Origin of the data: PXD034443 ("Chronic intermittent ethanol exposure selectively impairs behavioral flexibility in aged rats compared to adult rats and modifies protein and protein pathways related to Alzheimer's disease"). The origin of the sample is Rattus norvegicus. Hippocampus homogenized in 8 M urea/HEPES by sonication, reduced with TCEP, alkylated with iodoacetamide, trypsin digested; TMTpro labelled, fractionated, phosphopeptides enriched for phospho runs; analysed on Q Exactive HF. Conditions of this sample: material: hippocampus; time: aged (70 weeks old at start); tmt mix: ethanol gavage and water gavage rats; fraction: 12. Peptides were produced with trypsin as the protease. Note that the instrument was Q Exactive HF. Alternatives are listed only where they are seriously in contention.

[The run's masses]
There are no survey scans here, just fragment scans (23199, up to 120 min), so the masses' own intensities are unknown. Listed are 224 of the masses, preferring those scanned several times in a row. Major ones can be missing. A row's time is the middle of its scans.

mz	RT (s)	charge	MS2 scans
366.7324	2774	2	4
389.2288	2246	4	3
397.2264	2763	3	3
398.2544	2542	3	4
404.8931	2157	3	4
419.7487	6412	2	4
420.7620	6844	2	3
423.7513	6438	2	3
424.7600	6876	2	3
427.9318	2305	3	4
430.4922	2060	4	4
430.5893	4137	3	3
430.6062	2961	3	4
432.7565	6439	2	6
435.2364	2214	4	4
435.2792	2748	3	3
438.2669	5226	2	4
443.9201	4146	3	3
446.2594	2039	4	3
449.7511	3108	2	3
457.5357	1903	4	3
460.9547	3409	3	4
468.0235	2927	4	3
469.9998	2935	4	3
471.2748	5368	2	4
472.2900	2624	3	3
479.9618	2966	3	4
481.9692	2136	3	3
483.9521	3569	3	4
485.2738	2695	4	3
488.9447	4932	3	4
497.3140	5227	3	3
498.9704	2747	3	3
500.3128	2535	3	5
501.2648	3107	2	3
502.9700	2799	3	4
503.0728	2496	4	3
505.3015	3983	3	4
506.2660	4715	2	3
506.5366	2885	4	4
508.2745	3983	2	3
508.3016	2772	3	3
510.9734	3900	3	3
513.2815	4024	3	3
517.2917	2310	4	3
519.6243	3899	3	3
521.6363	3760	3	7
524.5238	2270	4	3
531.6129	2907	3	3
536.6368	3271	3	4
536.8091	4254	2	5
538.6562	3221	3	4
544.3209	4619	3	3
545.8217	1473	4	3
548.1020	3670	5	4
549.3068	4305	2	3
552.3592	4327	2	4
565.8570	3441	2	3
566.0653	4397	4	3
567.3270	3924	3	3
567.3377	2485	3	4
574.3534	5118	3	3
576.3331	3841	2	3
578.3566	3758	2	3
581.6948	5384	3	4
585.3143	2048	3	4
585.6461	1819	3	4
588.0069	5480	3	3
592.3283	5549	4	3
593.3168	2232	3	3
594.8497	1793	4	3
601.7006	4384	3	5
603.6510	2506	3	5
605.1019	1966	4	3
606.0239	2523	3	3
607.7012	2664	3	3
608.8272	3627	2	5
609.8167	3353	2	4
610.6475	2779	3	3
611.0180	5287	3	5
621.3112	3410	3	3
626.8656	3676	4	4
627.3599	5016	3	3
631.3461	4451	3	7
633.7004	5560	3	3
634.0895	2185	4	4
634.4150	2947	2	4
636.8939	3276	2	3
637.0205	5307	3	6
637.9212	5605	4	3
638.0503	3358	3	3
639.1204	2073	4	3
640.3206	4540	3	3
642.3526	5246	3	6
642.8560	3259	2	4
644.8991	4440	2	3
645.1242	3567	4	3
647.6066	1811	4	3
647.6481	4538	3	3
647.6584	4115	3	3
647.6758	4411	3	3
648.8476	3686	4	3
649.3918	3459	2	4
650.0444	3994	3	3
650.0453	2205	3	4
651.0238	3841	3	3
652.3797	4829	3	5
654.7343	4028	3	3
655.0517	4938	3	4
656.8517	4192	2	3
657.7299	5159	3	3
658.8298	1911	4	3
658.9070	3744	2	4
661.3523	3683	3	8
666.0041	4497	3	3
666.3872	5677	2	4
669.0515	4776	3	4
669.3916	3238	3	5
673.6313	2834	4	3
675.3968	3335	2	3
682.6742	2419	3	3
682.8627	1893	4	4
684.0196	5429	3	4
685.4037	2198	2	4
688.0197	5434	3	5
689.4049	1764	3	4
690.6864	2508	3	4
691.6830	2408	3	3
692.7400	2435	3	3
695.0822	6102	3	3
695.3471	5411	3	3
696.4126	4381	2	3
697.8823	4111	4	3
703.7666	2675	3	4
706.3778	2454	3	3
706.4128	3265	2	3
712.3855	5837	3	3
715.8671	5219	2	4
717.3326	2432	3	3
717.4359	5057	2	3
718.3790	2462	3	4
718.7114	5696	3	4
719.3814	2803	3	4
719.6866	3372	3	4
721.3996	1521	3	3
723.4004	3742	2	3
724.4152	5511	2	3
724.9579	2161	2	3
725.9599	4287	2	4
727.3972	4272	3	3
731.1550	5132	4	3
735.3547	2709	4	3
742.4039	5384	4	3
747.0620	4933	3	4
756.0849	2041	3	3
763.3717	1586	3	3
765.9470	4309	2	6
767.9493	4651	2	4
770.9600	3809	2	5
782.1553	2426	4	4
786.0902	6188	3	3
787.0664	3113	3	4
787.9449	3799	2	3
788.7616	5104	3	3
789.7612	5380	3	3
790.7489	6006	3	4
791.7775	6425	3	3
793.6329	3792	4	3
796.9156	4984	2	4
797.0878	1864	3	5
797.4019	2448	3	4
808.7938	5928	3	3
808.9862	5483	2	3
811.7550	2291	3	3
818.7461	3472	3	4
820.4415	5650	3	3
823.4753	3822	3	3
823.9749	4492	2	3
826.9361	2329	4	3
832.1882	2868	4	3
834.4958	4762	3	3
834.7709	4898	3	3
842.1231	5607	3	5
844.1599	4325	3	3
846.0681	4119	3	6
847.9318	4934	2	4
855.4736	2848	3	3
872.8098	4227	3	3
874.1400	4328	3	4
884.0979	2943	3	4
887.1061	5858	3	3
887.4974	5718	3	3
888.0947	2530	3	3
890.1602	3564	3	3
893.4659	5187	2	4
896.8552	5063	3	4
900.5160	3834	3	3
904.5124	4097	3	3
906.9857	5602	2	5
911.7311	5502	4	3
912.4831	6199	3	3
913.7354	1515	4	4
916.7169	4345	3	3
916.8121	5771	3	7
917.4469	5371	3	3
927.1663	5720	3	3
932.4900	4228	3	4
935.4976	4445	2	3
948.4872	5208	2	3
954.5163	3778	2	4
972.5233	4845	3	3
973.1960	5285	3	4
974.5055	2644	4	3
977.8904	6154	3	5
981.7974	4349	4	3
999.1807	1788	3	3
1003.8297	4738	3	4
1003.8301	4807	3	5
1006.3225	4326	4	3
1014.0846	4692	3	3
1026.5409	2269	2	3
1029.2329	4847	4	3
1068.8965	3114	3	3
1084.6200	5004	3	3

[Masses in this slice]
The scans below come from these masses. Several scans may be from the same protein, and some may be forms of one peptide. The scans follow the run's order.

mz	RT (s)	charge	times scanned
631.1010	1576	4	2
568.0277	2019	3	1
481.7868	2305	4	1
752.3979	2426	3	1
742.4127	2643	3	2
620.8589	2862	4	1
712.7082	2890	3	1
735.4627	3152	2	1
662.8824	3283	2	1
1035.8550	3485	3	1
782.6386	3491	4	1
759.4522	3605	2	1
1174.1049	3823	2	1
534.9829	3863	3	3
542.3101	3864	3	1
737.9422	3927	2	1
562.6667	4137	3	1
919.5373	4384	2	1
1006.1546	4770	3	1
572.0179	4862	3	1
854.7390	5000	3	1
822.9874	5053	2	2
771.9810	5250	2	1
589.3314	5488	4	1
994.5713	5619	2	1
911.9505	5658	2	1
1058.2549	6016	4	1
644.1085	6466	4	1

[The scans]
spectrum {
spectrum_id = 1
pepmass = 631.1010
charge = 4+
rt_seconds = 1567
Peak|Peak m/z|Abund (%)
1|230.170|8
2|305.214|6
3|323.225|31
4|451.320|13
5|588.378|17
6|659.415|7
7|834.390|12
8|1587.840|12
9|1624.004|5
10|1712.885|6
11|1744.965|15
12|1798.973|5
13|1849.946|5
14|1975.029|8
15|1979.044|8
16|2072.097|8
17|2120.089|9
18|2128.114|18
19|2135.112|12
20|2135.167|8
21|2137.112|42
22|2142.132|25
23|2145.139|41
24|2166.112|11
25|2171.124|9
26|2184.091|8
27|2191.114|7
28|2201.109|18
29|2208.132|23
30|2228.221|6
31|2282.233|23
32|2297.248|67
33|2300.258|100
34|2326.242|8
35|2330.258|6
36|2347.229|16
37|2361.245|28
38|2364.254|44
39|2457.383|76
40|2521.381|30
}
Rank 1: none found

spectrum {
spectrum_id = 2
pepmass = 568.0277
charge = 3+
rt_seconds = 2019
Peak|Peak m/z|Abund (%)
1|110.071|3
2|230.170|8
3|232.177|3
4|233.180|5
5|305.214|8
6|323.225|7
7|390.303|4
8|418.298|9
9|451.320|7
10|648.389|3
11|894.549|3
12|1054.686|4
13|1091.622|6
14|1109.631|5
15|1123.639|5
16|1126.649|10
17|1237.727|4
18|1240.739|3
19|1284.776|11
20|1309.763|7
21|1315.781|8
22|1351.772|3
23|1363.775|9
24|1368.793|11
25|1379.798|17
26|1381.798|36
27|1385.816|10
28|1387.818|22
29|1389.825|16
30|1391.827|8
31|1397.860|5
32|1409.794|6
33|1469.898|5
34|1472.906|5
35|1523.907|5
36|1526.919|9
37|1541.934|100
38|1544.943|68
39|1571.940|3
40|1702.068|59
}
Rank 1: [TMTpro]-ITENGK[TMTpro]K[TMTpro]
Certainty: 90%
Could also be: -
Source protein: Rho GTPase-activating protein 12 (Arhgap12, A0A8I6AN18)
Assignments:
ion	m/z
tag ion	305.214
a1	390.303
b1	418.298
y1	451.320
b3	648.389
y4	1054.686
y6	1284.776
p	1702.068

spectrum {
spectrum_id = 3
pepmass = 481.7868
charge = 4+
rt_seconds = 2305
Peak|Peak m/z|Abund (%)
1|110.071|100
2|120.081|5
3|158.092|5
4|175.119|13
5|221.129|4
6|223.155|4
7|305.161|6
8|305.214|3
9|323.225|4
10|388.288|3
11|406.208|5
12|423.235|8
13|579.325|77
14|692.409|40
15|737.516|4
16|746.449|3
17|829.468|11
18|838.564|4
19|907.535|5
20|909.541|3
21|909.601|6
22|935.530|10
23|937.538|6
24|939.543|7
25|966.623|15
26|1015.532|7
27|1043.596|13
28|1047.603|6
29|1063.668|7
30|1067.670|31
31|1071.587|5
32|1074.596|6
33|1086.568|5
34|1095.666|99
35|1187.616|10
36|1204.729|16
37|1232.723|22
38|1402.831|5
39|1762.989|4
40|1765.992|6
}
Rank 1: [TMTpro]-K[TMTpro]TAGEHLGVTFR
Certainty: 99%
Could also be: -
Source protein: MAGUK p55 subfamily member 2 (Mpp2, D3ZAA9)
Assignments:
ion	m/z
Imm-H	110.071
Imm-F	120.081
y1-17	158.092
y1	175.119
y2-17	305.161
tag ion	305.214
y3-17	406.208
y3	423.235
y5	579.325
y6	692.409
b1	737.516
y7	829.468
b2	838.564
b3	909.601
b4	966.623
y9	1015.532
a5	1067.670
y10	1086.568
b5	1095.666
y11	1187.616
a6	1204.729
b6	1232.723
b8	1402.831

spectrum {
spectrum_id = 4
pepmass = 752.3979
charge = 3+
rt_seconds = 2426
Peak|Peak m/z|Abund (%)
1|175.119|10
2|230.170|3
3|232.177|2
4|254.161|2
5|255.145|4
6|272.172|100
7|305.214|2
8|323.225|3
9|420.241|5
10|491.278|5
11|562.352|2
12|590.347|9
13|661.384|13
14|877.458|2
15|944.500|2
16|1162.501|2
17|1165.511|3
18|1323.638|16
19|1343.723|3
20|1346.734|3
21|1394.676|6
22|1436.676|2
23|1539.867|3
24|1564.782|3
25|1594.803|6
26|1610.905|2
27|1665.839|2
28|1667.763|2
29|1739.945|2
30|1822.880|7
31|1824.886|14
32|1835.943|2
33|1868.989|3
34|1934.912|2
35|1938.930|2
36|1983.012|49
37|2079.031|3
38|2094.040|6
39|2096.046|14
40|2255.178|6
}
Rank 1: [TMTpro]-DAVAPGEYK[TMTpro]AEEDPR
Certainty: 99%
Could also be: -
Source protein: Membrane-associated phosphatidylinositol transfer protein 1 (Pitpnm1, Q5U2N3)
Assignments:
ion	m/z
y1	175.119
y2-18	254.161
y2-17	255.145
y2	272.172
tag ion	305.214
b1	420.241
b2	491.278
a3	562.352
b3	590.347
b4	661.384
b7	944.500
b9	1539.867
y11	1594.803
b10	1610.905
y12	1665.839
b11	1739.945
y14	1835.943
b12	1868.989
p	2255.178

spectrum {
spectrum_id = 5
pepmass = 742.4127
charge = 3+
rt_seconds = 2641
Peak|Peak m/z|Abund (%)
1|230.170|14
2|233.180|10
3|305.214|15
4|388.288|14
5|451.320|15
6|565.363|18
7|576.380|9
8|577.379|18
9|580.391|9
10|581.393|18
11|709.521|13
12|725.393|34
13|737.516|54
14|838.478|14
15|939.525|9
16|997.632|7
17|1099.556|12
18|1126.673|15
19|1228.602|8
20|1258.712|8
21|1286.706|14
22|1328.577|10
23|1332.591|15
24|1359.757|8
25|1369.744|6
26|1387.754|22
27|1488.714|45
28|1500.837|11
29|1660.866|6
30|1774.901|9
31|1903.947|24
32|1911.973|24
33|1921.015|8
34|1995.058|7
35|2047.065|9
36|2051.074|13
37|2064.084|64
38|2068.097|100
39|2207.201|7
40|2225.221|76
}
Rank 1: [TMTpro]-K[TMTpro]PYEC[Carbamidomethyl]TLC[Carbamidomethyl]NK[TMTpro]
Certainty: 99%
Could also be: -
Source protein: Zinc finger and BTB domain containing 20 (Zbtb20, D4A1U1)
Assignments:
ion	m/z
tag ion	305.214
y1	451.320
y2	565.363
a1	709.521
y3	725.393
b1	737.516
y4	838.478
y5	939.525
b3	997.632
y6	1099.556
b4	1126.673
y7	1228.602
a5	1258.712
b5	1286.706
a6	1359.757
b6-18	1369.744
b6	1387.754
y9	1488.714
b7	1500.837
b8	1660.866
b9	1774.901
p	2225.221

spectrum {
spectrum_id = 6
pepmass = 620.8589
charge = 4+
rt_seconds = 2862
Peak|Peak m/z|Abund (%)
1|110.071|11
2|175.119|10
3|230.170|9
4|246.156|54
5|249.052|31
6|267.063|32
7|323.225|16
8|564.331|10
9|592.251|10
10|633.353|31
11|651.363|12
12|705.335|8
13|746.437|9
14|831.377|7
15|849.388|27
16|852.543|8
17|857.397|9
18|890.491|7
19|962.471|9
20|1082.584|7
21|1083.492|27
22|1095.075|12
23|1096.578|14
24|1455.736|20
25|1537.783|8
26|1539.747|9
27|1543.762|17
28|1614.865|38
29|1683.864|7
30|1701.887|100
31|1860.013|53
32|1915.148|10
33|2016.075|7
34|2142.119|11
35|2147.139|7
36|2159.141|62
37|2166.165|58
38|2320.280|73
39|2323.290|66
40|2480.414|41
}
Rank 1: [TMTpro]-K[TMTpro]DIK[TMTpro]PEYQYMPR
Certainty: 70%
Could also be: -
Source protein: Cadherin 11 (Cdh11, F1MAH6), if the peptide is right
Assignments:
ion	m/z
y1	175.119
b2	852.543
y6	857.397
y8	1083.492
b8	1915.148
p	2480.414

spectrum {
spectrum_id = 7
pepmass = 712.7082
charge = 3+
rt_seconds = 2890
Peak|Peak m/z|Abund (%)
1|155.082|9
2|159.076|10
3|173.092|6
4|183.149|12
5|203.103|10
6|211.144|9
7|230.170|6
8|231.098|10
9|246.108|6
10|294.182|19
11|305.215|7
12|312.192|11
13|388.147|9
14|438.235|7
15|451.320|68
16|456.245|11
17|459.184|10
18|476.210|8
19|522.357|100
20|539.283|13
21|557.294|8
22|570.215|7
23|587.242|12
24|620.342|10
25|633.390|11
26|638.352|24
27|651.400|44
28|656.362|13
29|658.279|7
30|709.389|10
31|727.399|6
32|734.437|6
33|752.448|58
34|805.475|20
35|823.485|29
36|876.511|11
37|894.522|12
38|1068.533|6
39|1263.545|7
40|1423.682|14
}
Rank 1: TGSPLTVATGNDQAATEAK[TMTpro]
Certainty: 99%
Could also be: -
Source protein: SH3-containing GRB2-like protein 3-interacting protein 1 (Sgip1, P0DJJ3)
Assignments:
ion	m/z
internal AT-18	155.082
b2	159.076
internal AT	173.092
internal PL-28	183.149
internal TE-28	203.103
internal PL	211.144
internal TE	231.098
b3	246.108
internal PLT-18	294.182
tag ion	305.215
internal PLT	312.192
internal TGND	388.147
b5-18	438.235
y1	451.320
b5	456.245
y2	522.357
b6-18	539.283
b6	557.294
y3-18	633.390
b7-18	638.352
y3	651.400
b7	656.362
b8-18	709.389
b8	727.399
y4-18	734.437
y4	752.448
y5-18	805.475
y5	823.485
y6-18	876.511
y6	894.522

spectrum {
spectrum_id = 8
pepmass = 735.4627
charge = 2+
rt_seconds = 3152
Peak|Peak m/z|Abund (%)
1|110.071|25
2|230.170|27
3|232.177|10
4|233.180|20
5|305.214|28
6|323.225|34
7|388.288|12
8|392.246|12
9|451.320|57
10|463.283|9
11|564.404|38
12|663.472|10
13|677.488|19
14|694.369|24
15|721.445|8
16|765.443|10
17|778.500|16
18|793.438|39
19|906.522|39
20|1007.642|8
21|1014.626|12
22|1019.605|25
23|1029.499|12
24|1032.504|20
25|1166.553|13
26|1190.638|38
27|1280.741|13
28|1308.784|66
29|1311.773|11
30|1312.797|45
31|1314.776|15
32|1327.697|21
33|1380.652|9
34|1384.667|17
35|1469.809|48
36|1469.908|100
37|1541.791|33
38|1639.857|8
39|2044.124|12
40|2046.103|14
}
Rank 1: [TMTpro]-SASGSVILK[TMTpro]
Certainty: 99%
Could also be: -
Source protein: MAGUK p55 subfamily member 2 (Mpp2, D3ZAA9)
Assignments:
ion	m/z
tag ion	305.214
b1	392.246
y1	451.320
b2	463.283
y2	564.404
y3	677.488
b5	694.369
a6	765.443
b6	793.438
b7	906.522
y7	1007.642
b8	1019.605

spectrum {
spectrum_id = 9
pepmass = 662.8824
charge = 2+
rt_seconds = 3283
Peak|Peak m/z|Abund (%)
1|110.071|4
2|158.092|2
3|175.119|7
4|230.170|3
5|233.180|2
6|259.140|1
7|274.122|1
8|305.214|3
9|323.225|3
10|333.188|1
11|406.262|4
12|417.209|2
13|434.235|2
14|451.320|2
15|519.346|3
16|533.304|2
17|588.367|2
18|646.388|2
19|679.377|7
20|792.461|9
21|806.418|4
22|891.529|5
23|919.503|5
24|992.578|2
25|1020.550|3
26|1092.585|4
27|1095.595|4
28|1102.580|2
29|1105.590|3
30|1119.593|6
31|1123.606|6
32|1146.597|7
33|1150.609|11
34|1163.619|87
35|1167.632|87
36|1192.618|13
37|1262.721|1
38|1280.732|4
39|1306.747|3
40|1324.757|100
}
Rank 1: [TMTpro]-TIC[Carbamidomethyl]LVTGTR
Certainty: 90%
Could also be: -
Source protein: Protein FAM234B (Fam234b, D3ZWJ9)
Assignments:
ion	m/z
y1-17	158.092
y1	175.119
y2-17	259.140
tag ion	305.214
y3	333.188
b1	406.262
y4-17	417.209
y4	434.235
b2	519.346
y5	533.304
y6	646.388
b3	679.377
b4	792.461
y7	806.418
b5	891.529
y8	919.503
b6	992.578
p	1324.757

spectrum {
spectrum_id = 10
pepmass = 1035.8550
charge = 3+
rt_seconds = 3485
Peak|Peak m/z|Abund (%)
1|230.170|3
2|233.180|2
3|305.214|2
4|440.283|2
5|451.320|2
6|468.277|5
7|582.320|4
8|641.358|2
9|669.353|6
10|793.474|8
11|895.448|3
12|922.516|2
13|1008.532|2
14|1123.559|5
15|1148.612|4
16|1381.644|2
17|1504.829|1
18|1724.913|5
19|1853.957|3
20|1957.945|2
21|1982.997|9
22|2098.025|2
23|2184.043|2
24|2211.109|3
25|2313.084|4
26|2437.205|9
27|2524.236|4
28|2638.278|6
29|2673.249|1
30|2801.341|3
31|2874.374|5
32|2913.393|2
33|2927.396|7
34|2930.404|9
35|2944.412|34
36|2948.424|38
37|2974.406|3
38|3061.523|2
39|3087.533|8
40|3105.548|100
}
Rank 1: [TMTpro]-YNSPELDEEGYSIRPEEPGSTK[TMTpro]
Certainty: 99%
Could also be: -
Source protein: SH3-containing GRB2-like protein 3-interacting protein 1 (Sgip1, P0DJJ3)
Assignments:
ion	m/z
tag ion	305.214
a1	440.283
y1	451.320
b1	468.277
b2	582.320
a3	641.358
b3	669.353
y5	793.474
b5	895.448
y6	922.516
b6	1008.532
b7	1123.559
y8	1148.612
b9	1381.644
y11	1504.829
y13	1724.913
y14	1853.957
b14	1957.945
y15	1982.997
y16	2098.025
b16	2184.043
y17	2211.109
b17	2313.084
y19	2437.205
y20	2524.236
y21	2638.278
p	3105.548

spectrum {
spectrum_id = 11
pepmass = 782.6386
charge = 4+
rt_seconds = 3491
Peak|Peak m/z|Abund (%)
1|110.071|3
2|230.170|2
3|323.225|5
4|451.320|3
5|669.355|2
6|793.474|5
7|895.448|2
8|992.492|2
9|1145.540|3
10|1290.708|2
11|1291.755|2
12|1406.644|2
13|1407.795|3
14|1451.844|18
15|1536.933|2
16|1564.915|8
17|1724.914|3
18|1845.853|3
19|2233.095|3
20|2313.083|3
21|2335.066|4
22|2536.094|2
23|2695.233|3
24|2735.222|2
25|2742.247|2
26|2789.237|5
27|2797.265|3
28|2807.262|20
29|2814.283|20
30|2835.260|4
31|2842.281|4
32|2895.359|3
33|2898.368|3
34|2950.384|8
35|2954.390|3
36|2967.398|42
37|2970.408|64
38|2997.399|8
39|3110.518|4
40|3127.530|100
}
Rank 1: [TMTpro]-YNSPELDEEGYSIRPEEPGSTK[TMTpro] and a sodium ion in place of a proton (+21.982 Da), position not fixed by the fragments
Certainty: 40%
Could also be: -
Source protein: SH3-containing GRB2-like protein 3-interacting protein 1 (Sgip1, P0DJJ3), if the peptide is right
Assignments:
ion	m/z
y1	451.320
b3	669.355
y5	793.474
b5	895.448
b7	1145.540
y13	1724.914
y17	2233.095
b17	2335.066
p	3127.530

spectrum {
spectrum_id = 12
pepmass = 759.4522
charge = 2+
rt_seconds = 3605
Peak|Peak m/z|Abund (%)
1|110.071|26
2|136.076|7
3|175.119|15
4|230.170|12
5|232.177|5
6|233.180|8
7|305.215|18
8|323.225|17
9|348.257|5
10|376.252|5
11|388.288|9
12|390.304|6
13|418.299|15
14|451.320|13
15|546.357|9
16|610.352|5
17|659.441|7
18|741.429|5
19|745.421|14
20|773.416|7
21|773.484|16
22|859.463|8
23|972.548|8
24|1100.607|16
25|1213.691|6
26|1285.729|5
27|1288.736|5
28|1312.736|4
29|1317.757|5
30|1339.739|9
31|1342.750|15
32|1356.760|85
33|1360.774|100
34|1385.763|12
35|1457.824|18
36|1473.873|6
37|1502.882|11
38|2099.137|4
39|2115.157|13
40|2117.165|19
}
Rank 1: [TMTpro]-LQLNPTASTIR
Certainty: 99%
Could also be: -
Source protein: Sodium/hydrogen exchanger 1 (Slc9a1, P26431)
Assignments:
ion	m/z
y1	175.119
tag ion	305.215
a1	390.304
b1	418.299
b2	546.357
b3	659.441
y7	745.421
b4	773.484
y8	859.463
y9	972.548
y10	1100.607

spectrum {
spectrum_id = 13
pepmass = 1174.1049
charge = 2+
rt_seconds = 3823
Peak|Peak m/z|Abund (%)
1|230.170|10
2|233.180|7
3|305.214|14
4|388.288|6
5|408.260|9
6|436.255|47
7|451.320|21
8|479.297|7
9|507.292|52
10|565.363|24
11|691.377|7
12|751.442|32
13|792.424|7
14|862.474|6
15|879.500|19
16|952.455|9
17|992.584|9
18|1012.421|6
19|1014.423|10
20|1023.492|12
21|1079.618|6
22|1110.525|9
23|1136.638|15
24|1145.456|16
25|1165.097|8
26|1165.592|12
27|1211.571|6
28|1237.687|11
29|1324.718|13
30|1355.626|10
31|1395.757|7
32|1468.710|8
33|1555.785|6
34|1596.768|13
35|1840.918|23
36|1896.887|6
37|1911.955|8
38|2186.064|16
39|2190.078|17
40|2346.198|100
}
Rank 1: [TMTpro]-MAPSTC[Carbamidomethyl]ASTGSLQWNK[TMTpro]
Certainty: 99%
Could also be: -
Source protein: Disintegrin and metalloproteinase domain-containing protein 10 (Adam10, Q10743)
Assignments:
ion	m/z
tag ion	305.214
a1	408.260
b1	436.255
y1	451.320
a2	479.297
b2	507.292
y2	565.363
b4	691.377
y3	751.442
b5	792.424
y4-17	862.474
y4	879.500
b6	952.455
y5	992.584
b7	1023.492
y6	1079.618
b8	1110.525
y7	1136.638
p-18^2	1165.097
p-17^2	1165.592
b9	1211.571
y8	1237.687
y9	1324.718
b11	1355.626
y10	1395.757
b12	1468.710
y11	1555.785
b13	1596.768
y14	1840.918
b15	1896.887
y15	1911.955

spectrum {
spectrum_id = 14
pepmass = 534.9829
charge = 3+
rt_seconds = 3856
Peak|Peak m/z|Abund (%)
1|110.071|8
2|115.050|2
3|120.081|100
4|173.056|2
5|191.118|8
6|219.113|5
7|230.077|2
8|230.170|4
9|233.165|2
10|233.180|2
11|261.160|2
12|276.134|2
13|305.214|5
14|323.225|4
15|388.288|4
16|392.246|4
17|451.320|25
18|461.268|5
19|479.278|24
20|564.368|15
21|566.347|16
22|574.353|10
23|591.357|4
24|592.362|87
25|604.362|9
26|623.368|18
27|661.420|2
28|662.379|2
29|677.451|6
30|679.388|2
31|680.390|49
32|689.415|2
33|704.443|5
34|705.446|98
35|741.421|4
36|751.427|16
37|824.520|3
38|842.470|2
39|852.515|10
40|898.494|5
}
Rank 1: [TMTpro]-SSIIFAGGDK[TMTpro]
Certainty: 99%
Could also be: -
Source protein: Neuronal growth regulator 1 (Negr1, Q9Z0J8)
Assignments:
ion	m/z
internal GG	115.050
Imm-F	120.081
internal GD	173.056
internal FA-28	191.118
internal FA	219.113
internal GGD	230.077
internal IF-28	233.165
internal IF	261.160
internal FAG	276.134
tag ion	305.214
b1	392.246
y1	451.320
b2-18	461.268
b2	479.278
a3	564.368
y2	566.347
b3-18	574.353
b3	592.362
y3	623.368
y4-18	662.379
a4	677.451
y4	680.390
b4	705.446
y5	751.427
a5	824.520
b5	852.515
y6	898.494

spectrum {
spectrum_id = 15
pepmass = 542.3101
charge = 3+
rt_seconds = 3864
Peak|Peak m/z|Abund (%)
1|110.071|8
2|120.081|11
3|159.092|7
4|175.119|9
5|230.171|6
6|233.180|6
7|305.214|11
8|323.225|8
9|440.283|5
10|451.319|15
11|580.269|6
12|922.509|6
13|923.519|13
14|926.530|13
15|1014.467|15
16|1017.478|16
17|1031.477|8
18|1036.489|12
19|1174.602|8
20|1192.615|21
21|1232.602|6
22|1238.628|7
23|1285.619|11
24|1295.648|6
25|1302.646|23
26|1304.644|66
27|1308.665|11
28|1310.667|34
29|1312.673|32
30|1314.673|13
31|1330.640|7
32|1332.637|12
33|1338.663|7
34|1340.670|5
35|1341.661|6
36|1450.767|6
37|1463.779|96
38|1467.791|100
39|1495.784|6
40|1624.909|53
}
Rank 1: not identified

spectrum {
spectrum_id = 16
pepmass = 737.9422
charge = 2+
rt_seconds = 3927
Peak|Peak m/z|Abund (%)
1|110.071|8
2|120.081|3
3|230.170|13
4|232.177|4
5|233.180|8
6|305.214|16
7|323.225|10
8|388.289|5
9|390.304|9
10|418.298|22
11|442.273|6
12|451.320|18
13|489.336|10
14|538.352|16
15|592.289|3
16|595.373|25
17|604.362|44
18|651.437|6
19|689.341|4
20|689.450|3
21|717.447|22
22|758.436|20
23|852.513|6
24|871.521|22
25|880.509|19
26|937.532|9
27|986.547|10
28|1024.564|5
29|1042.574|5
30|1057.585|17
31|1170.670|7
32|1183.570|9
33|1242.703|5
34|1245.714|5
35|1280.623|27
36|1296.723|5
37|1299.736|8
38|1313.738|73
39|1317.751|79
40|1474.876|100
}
Rank 1: [TMTpro]-LADLYGSK[TMTpro]
Certainty: 99%
Could also be: -
Source protein: Cadherin 11 (Cdh11, F1MAH6)
Assignments:
ion	m/z
tag ion	305.214
a1	390.304
b1	418.298
y1	451.320
b2	489.336
y2	538.352
y3	595.373
b3	604.362
a4	689.450
b4	717.447
y4	758.436
a5	852.513
y5	871.521
b5	880.509
b6	937.532
y6	986.547
b7	1024.564
y7	1057.585
p	1474.876

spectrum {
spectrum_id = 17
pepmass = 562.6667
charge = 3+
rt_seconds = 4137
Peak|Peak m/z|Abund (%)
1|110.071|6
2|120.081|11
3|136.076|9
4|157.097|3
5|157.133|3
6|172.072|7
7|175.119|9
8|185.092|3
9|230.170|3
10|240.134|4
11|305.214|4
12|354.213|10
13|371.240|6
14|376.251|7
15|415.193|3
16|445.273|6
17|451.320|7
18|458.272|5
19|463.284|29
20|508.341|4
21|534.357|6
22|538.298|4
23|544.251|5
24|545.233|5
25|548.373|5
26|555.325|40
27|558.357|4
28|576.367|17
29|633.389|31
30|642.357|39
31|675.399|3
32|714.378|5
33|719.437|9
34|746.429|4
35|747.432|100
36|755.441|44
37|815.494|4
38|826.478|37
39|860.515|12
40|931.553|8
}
Rank 1: [TMTpro]-ASIGNIALSPSPVR
Certainty: 99%
Could also be: -
Source protein: SH3-containing GRB2-like protein 3-interacting protein 1 (Sgip1, P0DJJ3)
Assignments:
ion	m/z
internal SP-28	157.097
internal GN	172.072
y1	175.119
internal SP	185.092
tag ion	305.214
y3-17	354.213
y3	371.240
b1	376.251
b2-18	445.273
y4	458.272
b2	463.284
y5-17	538.298
a3	548.373
y5	555.325
b3-18	558.357
b3	576.367
b4	633.389
y6	642.357
a5	719.437
b5	747.432
y7	755.441
y8	826.478
b6	860.515
b7	931.553

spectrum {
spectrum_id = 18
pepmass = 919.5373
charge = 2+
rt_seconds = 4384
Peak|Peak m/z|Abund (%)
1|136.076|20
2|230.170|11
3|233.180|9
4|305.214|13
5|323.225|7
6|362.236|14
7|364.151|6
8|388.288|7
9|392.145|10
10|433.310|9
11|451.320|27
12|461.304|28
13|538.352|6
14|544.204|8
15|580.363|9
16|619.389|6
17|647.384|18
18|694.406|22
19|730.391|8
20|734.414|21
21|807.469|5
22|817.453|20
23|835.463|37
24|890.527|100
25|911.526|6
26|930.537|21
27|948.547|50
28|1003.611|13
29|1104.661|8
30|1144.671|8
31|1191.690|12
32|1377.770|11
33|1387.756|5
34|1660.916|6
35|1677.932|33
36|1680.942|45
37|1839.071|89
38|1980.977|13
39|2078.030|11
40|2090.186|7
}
Rank 1: [TMTpro]-GVWSTLPVNEK[TMTpro]
Certainty: 99%
Could also be: -
Source protein: YTH domain-containing protein 1 (Ythdc1, Q9QY02)
Assignments:
ion	m/z
tag ion	305.214
b1	362.236
a2	433.310
y1	451.320
b2	461.304
y2	580.363
a3	619.389
b3	647.384
y3	694.406
b4	734.414
a5	807.469
b5-18	817.453
b5	835.463
y5	890.527
b6-18	930.537
b6	948.547
y6	1003.611
y7	1104.661
b8	1144.671
y8	1191.690
y9	1377.770
b10	1387.756

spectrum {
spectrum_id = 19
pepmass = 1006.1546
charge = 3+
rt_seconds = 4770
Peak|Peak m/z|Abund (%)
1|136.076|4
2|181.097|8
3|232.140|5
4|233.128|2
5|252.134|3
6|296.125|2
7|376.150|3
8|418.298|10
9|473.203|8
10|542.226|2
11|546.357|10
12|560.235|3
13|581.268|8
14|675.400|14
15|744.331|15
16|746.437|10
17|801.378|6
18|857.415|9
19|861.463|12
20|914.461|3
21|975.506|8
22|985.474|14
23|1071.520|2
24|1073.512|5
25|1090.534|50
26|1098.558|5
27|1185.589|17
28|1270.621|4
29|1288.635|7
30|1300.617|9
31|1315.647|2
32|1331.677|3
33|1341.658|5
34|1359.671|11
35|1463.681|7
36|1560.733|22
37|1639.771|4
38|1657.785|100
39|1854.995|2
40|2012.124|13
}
Rank 1: [TMTpro]-IQEADNDPTAPPYDSIQIYGYEGR
Certainty: 99%
Could also be: -
Source protein: Cadherin 11 (Cdh11, F1MAH6)
Assignments:
ion	m/z
Imm-Y	136.076
y3^2	181.097
y2	232.140
internal PYD	376.150
b1	418.298
internal PPYD	473.203
b2	546.357
internal PPYDS	560.235
y5	581.268
b3	675.400
y6	744.331
b4	746.437
y7	857.415
b5	861.463
b6	975.506
y8	985.474
b7-17	1073.512
b7	1090.534
y9	1098.558
y10	1185.589
b9-18	1270.621
b9	1288.635
y11	1300.617
a10	1331.677
b10-18	1341.658
b10	1359.671
y12	1463.681
y13	1560.733
y14-18	1639.771
y14	1657.785

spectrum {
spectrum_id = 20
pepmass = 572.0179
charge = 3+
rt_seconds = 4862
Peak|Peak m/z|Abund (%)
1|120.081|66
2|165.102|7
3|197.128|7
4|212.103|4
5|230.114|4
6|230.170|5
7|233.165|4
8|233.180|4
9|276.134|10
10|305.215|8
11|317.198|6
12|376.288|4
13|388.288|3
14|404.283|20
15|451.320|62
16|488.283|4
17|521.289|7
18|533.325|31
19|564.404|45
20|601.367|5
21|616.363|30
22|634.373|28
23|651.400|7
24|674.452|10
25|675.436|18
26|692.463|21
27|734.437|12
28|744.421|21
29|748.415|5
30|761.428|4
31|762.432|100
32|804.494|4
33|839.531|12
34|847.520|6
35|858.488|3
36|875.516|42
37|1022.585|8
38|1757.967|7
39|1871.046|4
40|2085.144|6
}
Rank 1: [TMTpro]-VETQLFQLK[TMTpro]
Certainty: 99%
Could also be: -
Source protein: GRIP and coiled-coil domain-containing protein 2 (Gcc2, D3ZZL9)
Assignments:
ion	m/z
Imm-F	120.081
internal TQ-18	212.103
internal TQ	230.114
internal FQ	276.134
tag ion	305.215
a1	376.288
b1	404.283
y1	451.320
b2	533.325
y2	564.404
b3-18	616.363
b3	634.373
y3-18	674.452
y3-17	675.436
y3	692.463
a4	734.437
b4-18	744.421
b4	762.432
y4	839.531
a5	847.520
b5-17	858.488
b5	875.516
b6	1022.585

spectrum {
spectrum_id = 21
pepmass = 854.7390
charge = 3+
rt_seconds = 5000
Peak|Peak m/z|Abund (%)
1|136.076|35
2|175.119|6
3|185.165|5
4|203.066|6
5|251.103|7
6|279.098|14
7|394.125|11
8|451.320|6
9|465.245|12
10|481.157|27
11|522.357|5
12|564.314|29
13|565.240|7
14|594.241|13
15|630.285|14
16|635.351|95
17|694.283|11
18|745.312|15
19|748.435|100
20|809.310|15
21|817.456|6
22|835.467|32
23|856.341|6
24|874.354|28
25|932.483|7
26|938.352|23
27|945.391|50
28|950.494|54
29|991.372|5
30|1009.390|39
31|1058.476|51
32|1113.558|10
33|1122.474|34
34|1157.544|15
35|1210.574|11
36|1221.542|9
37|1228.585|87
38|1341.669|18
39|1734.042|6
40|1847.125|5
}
Rank 1: [TMTpro]-C[Carbamidomethyl]VALSDYDLVLAEDEEM[Oxidation]NR
Certainty: 99%
Could also be: -
Source protein: Guanine nucleotide-binding protein G(i) subunit alpha-1 (Gnai1, P10824) (or a close relative)
Assignments:
ion	m/z
Imm-Y	136.076
y1	175.119
internal SD	203.066
internal DY-28	251.103
internal DY	279.098
internal DYD	394.125
b1	465.245
internal SDYD	481.157
b2	564.314
y4	565.240
y5-64	630.285
b3	635.351
y5	694.283
y6-64	745.312
b4	748.435
y6	809.310
b5-18	817.456
b5	835.467
y7-64	874.354
b6-18	932.483
y7	938.352
y8-64	945.391
b6	950.494
y8-18	991.372
y8	1009.390
y9-64	1058.476
b7	1113.558
y9	1122.474
y10-64	1157.544
b8-18	1210.574
y10	1221.542
b8	1228.585
b9	1341.669

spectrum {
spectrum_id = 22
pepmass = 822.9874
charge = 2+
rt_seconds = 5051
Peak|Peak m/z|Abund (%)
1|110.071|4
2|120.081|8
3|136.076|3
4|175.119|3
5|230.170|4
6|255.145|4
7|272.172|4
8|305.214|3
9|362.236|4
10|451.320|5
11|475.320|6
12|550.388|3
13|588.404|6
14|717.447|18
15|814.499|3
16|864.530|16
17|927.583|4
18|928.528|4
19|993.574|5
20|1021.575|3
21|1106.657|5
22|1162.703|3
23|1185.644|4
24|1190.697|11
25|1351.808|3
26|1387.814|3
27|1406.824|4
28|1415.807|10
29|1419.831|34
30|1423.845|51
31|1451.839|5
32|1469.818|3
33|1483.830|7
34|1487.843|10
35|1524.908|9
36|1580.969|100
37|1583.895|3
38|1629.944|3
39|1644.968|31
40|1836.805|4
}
Rank 1: [TMTpro]-GLIEPISM[Oxidation]IVPR
Certainty: 90%
Could also be: -
Source protein: Coronin (Coro2b, F1LMV9)
Assignments:
ion	m/z
y1	175.119
y2-17	255.145
y2	272.172
tag ion	305.214
b1	362.236
b2	475.320
b3	588.404
b4	717.447
b5	814.499
y8-64	864.530
b6	927.583
y8	928.528
y9-64	993.574
y10-64	1106.657
p	1644.968

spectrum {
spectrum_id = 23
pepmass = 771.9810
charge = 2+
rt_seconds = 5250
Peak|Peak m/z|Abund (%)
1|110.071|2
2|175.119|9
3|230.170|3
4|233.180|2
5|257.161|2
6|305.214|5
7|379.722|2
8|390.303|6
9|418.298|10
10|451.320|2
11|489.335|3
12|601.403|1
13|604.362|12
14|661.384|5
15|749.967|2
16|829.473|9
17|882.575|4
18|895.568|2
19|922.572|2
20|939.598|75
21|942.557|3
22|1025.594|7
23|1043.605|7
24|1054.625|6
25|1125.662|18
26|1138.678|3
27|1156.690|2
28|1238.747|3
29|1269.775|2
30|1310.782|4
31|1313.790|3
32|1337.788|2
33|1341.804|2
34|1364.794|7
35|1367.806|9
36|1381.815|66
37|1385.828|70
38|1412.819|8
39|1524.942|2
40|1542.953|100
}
Rank 1: [TMTpro]-IADGPALTLLVR
Certainty: 99%
Could also be: -
Source protein: Ubiquitin-protein ligase E3C (Ube3c, D3ZHB7)
Assignments:
ion	m/z
y1	175.119
y2-17	257.161
tag ion	305.214
a1	390.303
b1	418.298
b2	489.335
y5	601.403
b3	604.362
b4	661.384
b6	829.473
y8	882.575
y9-17	922.572
y9	939.598
b7	942.557
b8-18	1025.594
b8	1043.605
y10	1054.625
y11	1125.662
b9-18	1138.678
b9	1156.690
b10	1269.775
p	1542.953

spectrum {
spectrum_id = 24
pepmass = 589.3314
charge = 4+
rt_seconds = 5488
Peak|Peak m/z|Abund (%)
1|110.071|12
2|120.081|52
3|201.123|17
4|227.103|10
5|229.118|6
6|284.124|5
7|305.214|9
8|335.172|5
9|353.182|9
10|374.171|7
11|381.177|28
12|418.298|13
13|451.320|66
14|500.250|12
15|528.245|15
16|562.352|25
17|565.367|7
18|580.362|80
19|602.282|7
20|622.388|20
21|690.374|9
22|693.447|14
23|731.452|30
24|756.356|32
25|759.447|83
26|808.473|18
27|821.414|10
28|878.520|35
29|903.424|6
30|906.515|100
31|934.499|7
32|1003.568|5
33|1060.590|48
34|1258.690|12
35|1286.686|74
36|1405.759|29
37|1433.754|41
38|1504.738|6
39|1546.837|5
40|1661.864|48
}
Rank 1: [TMTpro]-LFGHFPGPEFLDIEK[TMTpro]
Certainty: 99%
Could also be: -
Source protein: Rho GTPase-activating protein 12 (Arhgap12, A0A8I6AN18)
Assignments:
ion	m/z
Imm-H	110.071
Imm-F	120.081
internal LD-28	201.123
internal PE	227.103
internal LD	229.118
internal GPE	284.124
tag ion	305.214
internal PEF	374.171
internal PGPE	381.177
b1	418.298
y1	451.320
internal PGPEF	528.245
y2-18	562.352
b2	565.367
y2	580.362
internal PEFLD	602.282
b3	622.388
y3	693.447
a4	731.452
b4	759.447
y4	808.473
a5	878.520
b5	906.515
b6	1003.568
b7	1060.590
a9	1258.690
b9	1286.686
a10	1405.759
b10	1433.754
b11	1546.837
b12	1661.864

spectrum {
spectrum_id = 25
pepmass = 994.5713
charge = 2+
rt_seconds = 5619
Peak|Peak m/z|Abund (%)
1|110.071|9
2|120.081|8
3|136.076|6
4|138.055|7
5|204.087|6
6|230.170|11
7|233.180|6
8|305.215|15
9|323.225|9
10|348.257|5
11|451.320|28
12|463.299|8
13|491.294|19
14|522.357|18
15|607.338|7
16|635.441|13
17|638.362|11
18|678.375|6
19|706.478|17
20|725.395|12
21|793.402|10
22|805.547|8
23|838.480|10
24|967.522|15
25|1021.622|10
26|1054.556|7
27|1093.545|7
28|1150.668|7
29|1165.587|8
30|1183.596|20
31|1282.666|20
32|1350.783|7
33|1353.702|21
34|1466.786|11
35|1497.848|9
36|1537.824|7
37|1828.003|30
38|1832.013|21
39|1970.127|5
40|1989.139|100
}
Rank 1: [TMTpro]-WFSLESEVALAK[TMTpro]
Certainty: 99%
Could also be: -
Source protein: Receptor-type tyrosine-protein phosphatase N2 (Ptprn2, Q63475)
Assignments:
ion	m/z
Imm-F	120.081
tag ion	305.215
y1	451.320
a1	463.299
b1	491.294
y2	522.357
y3	635.441
b2	638.362
y4	706.478
b3	725.395
y5	805.547
b4	838.480
b5	967.522
y7	1021.622
b6	1054.556
y8	1150.668
b7-18	1165.587
b7	1183.596
b8	1282.666
y10	1350.783
b9	1353.702
b10	1466.786
y11	1497.848
b11	1537.824

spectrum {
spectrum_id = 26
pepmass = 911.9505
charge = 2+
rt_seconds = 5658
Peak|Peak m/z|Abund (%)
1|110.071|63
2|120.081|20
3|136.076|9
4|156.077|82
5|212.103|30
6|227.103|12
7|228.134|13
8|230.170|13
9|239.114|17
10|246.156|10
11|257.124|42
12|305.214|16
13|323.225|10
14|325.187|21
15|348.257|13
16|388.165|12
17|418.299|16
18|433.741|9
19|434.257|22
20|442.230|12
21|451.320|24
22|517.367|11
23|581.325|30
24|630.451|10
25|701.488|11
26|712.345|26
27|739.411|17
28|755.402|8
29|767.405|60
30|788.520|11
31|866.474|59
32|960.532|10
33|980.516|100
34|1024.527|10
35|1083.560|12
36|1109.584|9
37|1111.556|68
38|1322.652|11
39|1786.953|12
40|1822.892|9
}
Rank 1: [TMTpro]-EFWVNMPNLMTH
Certainty: 99%
Could also be: -
Source protein: SH3-containing GRB2-like protein 3-interacting protein 1 (Sgip1, P0DJJ3)
Assignments:
ion	m/z
Imm-H	110.071
Imm-F	120.081
y1	156.077
internal PN	212.103
internal NL	228.134
y2-18	239.114
y2	257.124
tag ion	305.214
internal PNL	325.187
y3	388.165
b1	434.257
b2	581.325
y6	712.345
a3	739.411
b3	767.405
b4	866.474
b5	980.516
a6	1083.560
b6	1111.556
b8	1322.652
p	1822.892

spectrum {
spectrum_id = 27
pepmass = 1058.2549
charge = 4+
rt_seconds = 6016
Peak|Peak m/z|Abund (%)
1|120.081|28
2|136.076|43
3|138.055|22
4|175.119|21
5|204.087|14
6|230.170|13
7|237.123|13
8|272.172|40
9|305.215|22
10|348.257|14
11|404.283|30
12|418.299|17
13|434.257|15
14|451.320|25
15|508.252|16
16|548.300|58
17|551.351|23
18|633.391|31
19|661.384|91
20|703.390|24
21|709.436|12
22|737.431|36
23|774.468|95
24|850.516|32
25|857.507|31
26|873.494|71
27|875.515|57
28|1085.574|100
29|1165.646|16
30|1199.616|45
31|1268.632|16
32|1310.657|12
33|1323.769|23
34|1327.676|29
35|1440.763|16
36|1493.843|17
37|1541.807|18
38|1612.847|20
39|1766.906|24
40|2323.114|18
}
Rank 1: [TMTpro]-ENIITYDDEGGGEEDTEAFDIATLQNPDGINGFIPR
Certainty: 90%
Could also be: -
Source protein: Cadherin 11 (Cdh11, F1MAH6)
Assignments:
ion	m/z
Imm-F	120.081
Imm-Y	136.076
y1	175.119
y2	272.172
tag ion	305.215
b1	434.257
b2	548.300
a3	633.391
b3	661.384
y6	703.390
b4	774.468
b5-18	857.507
y8	873.494
b5	875.515
y10	1085.574
y11	1199.616
b8	1268.632
y12-17	1310.657
y12	1327.676
y13	1440.763
y14	1541.807
y15	1612.847

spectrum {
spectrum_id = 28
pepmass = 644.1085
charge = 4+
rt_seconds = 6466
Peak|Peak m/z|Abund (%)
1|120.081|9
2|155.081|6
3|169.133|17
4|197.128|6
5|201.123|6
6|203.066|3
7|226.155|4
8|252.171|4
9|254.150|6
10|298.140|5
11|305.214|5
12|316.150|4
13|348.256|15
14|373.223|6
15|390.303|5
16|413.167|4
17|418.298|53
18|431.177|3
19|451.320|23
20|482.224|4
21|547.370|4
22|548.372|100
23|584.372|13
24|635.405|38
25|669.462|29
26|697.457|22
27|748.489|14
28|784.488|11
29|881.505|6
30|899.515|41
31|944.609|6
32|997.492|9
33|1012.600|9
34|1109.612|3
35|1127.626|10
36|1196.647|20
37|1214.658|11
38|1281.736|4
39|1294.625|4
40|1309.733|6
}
Rank 1: [TMTpro]-LPS[Phospho]ISDLDSIFGPVLSPK[TMTpro]
Certainty: 85%
Could also be: [TMTpro]-LPSIS[Phospho]DLDSIFGPVLSPK[TMTpro] (15%)
Source protein: SH3-containing GRB2-like protein 3-interacting protein 1 (Sgip1, P0DJJ3)
Assignments for the leading candidate:
ion	m/z
Imm-F	120.081
internal GP	155.081
internal PV-28	169.133
internal PV	197.128
internal IS	201.123
internal SD	203.066
internal GPV	254.150
internal ISD-18	298.140
tag ion	305.214
internal ISD	316.150
a1	390.303
b1	418.298
internal SDLD	431.177
y1	451.320
y2	548.372
b3-98	584.372
y3	635.405
b4-98	697.457
y4	748.489
b5-98	784.488
b6-98	899.515
y6	944.609
b6	997.492
b7-98	1012.600
b8-98	1127.626
b9-98	1214.658
b9-18	1294.625

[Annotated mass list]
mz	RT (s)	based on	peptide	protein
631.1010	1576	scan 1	not assigned	-
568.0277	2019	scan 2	[TMTpro]-ITENGK[TMTpro]K[TMTpro]	Arhgap12
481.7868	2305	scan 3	[TMTpro]-K[TMTpro]TAGEHLGVTFR	Mpp2
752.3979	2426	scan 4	[TMTpro]-DAVAPGEYK[TMTpro]AEEDPR	Pitpnm1
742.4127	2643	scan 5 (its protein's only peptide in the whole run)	[TMTpro]-K[TMTpro]PYEC[Carbamidomethyl]TLC[Carbamidomethyl]NK[TMTpro]	Zbtb20 (rests on one peptide)
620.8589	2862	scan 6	[TMTpro]-K[TMTpro]DIK[TMTpro]PEYQYMPR (uncertain)	Cdh11, if the peptide is right
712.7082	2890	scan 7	TGSPLTVATGNDQAATEAK[TMTpro]	Sgip1
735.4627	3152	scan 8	[TMTpro]-SASGSVILK[TMTpro]	Mpp2
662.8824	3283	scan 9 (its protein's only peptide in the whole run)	[TMTpro]-TIC[Carbamidomethyl]LVTGTR	Fam234b (rests on one peptide)
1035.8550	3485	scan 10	[TMTpro]-YNSPELDEEGYSIRPEEPGSTK[TMTpro]	Sgip1
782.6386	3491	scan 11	[TMTpro]-YNSPELDEEGYSIRPEEPGSTK[TMTpro] with a sodium ion in place of a proton (+21.982 Da) (unlocalised) (only a guess)	Sgip1, if the peptide is right
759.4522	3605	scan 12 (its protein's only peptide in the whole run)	[TMTpro]-LQLNPTASTIR	Slc9a1 (rests on one peptide)
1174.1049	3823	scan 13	[TMTpro]-MAPSTC[Carbamidomethyl]ASTGSLQWNK[TMTpro]	Adam10
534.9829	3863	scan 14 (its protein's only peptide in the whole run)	[TMTpro]-SSIIFAGGDK[TMTpro]	Negr1 (rests on one peptide)
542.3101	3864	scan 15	not assigned	-
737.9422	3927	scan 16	[TMTpro]-LADLYGSK[TMTpro]	Cdh11
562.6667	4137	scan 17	[TMTpro]-ASIGNIALSPSPVR	Sgip1
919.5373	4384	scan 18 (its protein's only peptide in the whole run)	[TMTpro]-GVWSTLPVNEK[TMTpro]	Ythdc1 (rests on one peptide)
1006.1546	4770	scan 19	[TMTpro]-IQEADNDPTAPPYDSIQIYGYEGR	Cdh11
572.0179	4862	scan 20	[TMTpro]-VETQLFQLK[TMTpro]	Gcc2
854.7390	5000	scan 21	[TMTpro]-C[Carbamidomethyl]VALSDYDLVLAEDEEM[Oxidation]NR	Gnai1 (or a close relative)
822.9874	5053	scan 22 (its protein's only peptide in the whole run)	[TMTpro]-GLIEPISM[Oxidation]IVPR	Coro2b (rests on one peptide)
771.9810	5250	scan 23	[TMTpro]-IADGPALTLLVR	Ube3c
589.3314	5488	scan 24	[TMTpro]-LFGHFPGPEFLDIEK[TMTpro]	Arhgap12
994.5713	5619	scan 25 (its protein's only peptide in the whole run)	[TMTpro]-WFSLESEVALAK[TMTpro]	Ptprn2 (rests on one peptide)
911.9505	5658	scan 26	[TMTpro]-EFWVNMPNLMTH	Sgip1
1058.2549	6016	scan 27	[TMTpro]-ENIITYDDEGGGEEDTEAFDIATLQNPDGINGFIPR	Cdh11
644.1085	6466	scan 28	[TMTpro]-LPS[Phospho]ISDLDSIFGPVLSPK[TMTpro] (site uncertain)	Sgip1

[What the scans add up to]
- Scans 2 and 24: 2 peptides of Rho GTPase-activating protein 12 (Arhgap12, A0A8I6AN18). These scans cover residues 174-188 and 472-478 of its 843 residues.
- Scans 3 and 8: 2 peptides of MAGUK p55 subfamily member 2 (Mpp2, D3ZAA9). These scans cover residues 145-156 and 206-214 of its 552 residues.
- Scans 7, 10, 17, 26 and 28: 5 peptides of SH3-containing GRB2-like protein 3-interacting protein 1 (Sgip1, P0DJJ3). These scans cover residues 76-97, 141-154, 263-281, 285-302 and 643-654 of its 827 residues. Scan 11 may belong here too.
- Scans 16, 19 and 27: 3 peptides of Cadherin 11 (Cdh11, F1MAH6). These scans cover residues 658-693, 725-748 and 782-789 of its 796 residues. Scan 6 may belong here too.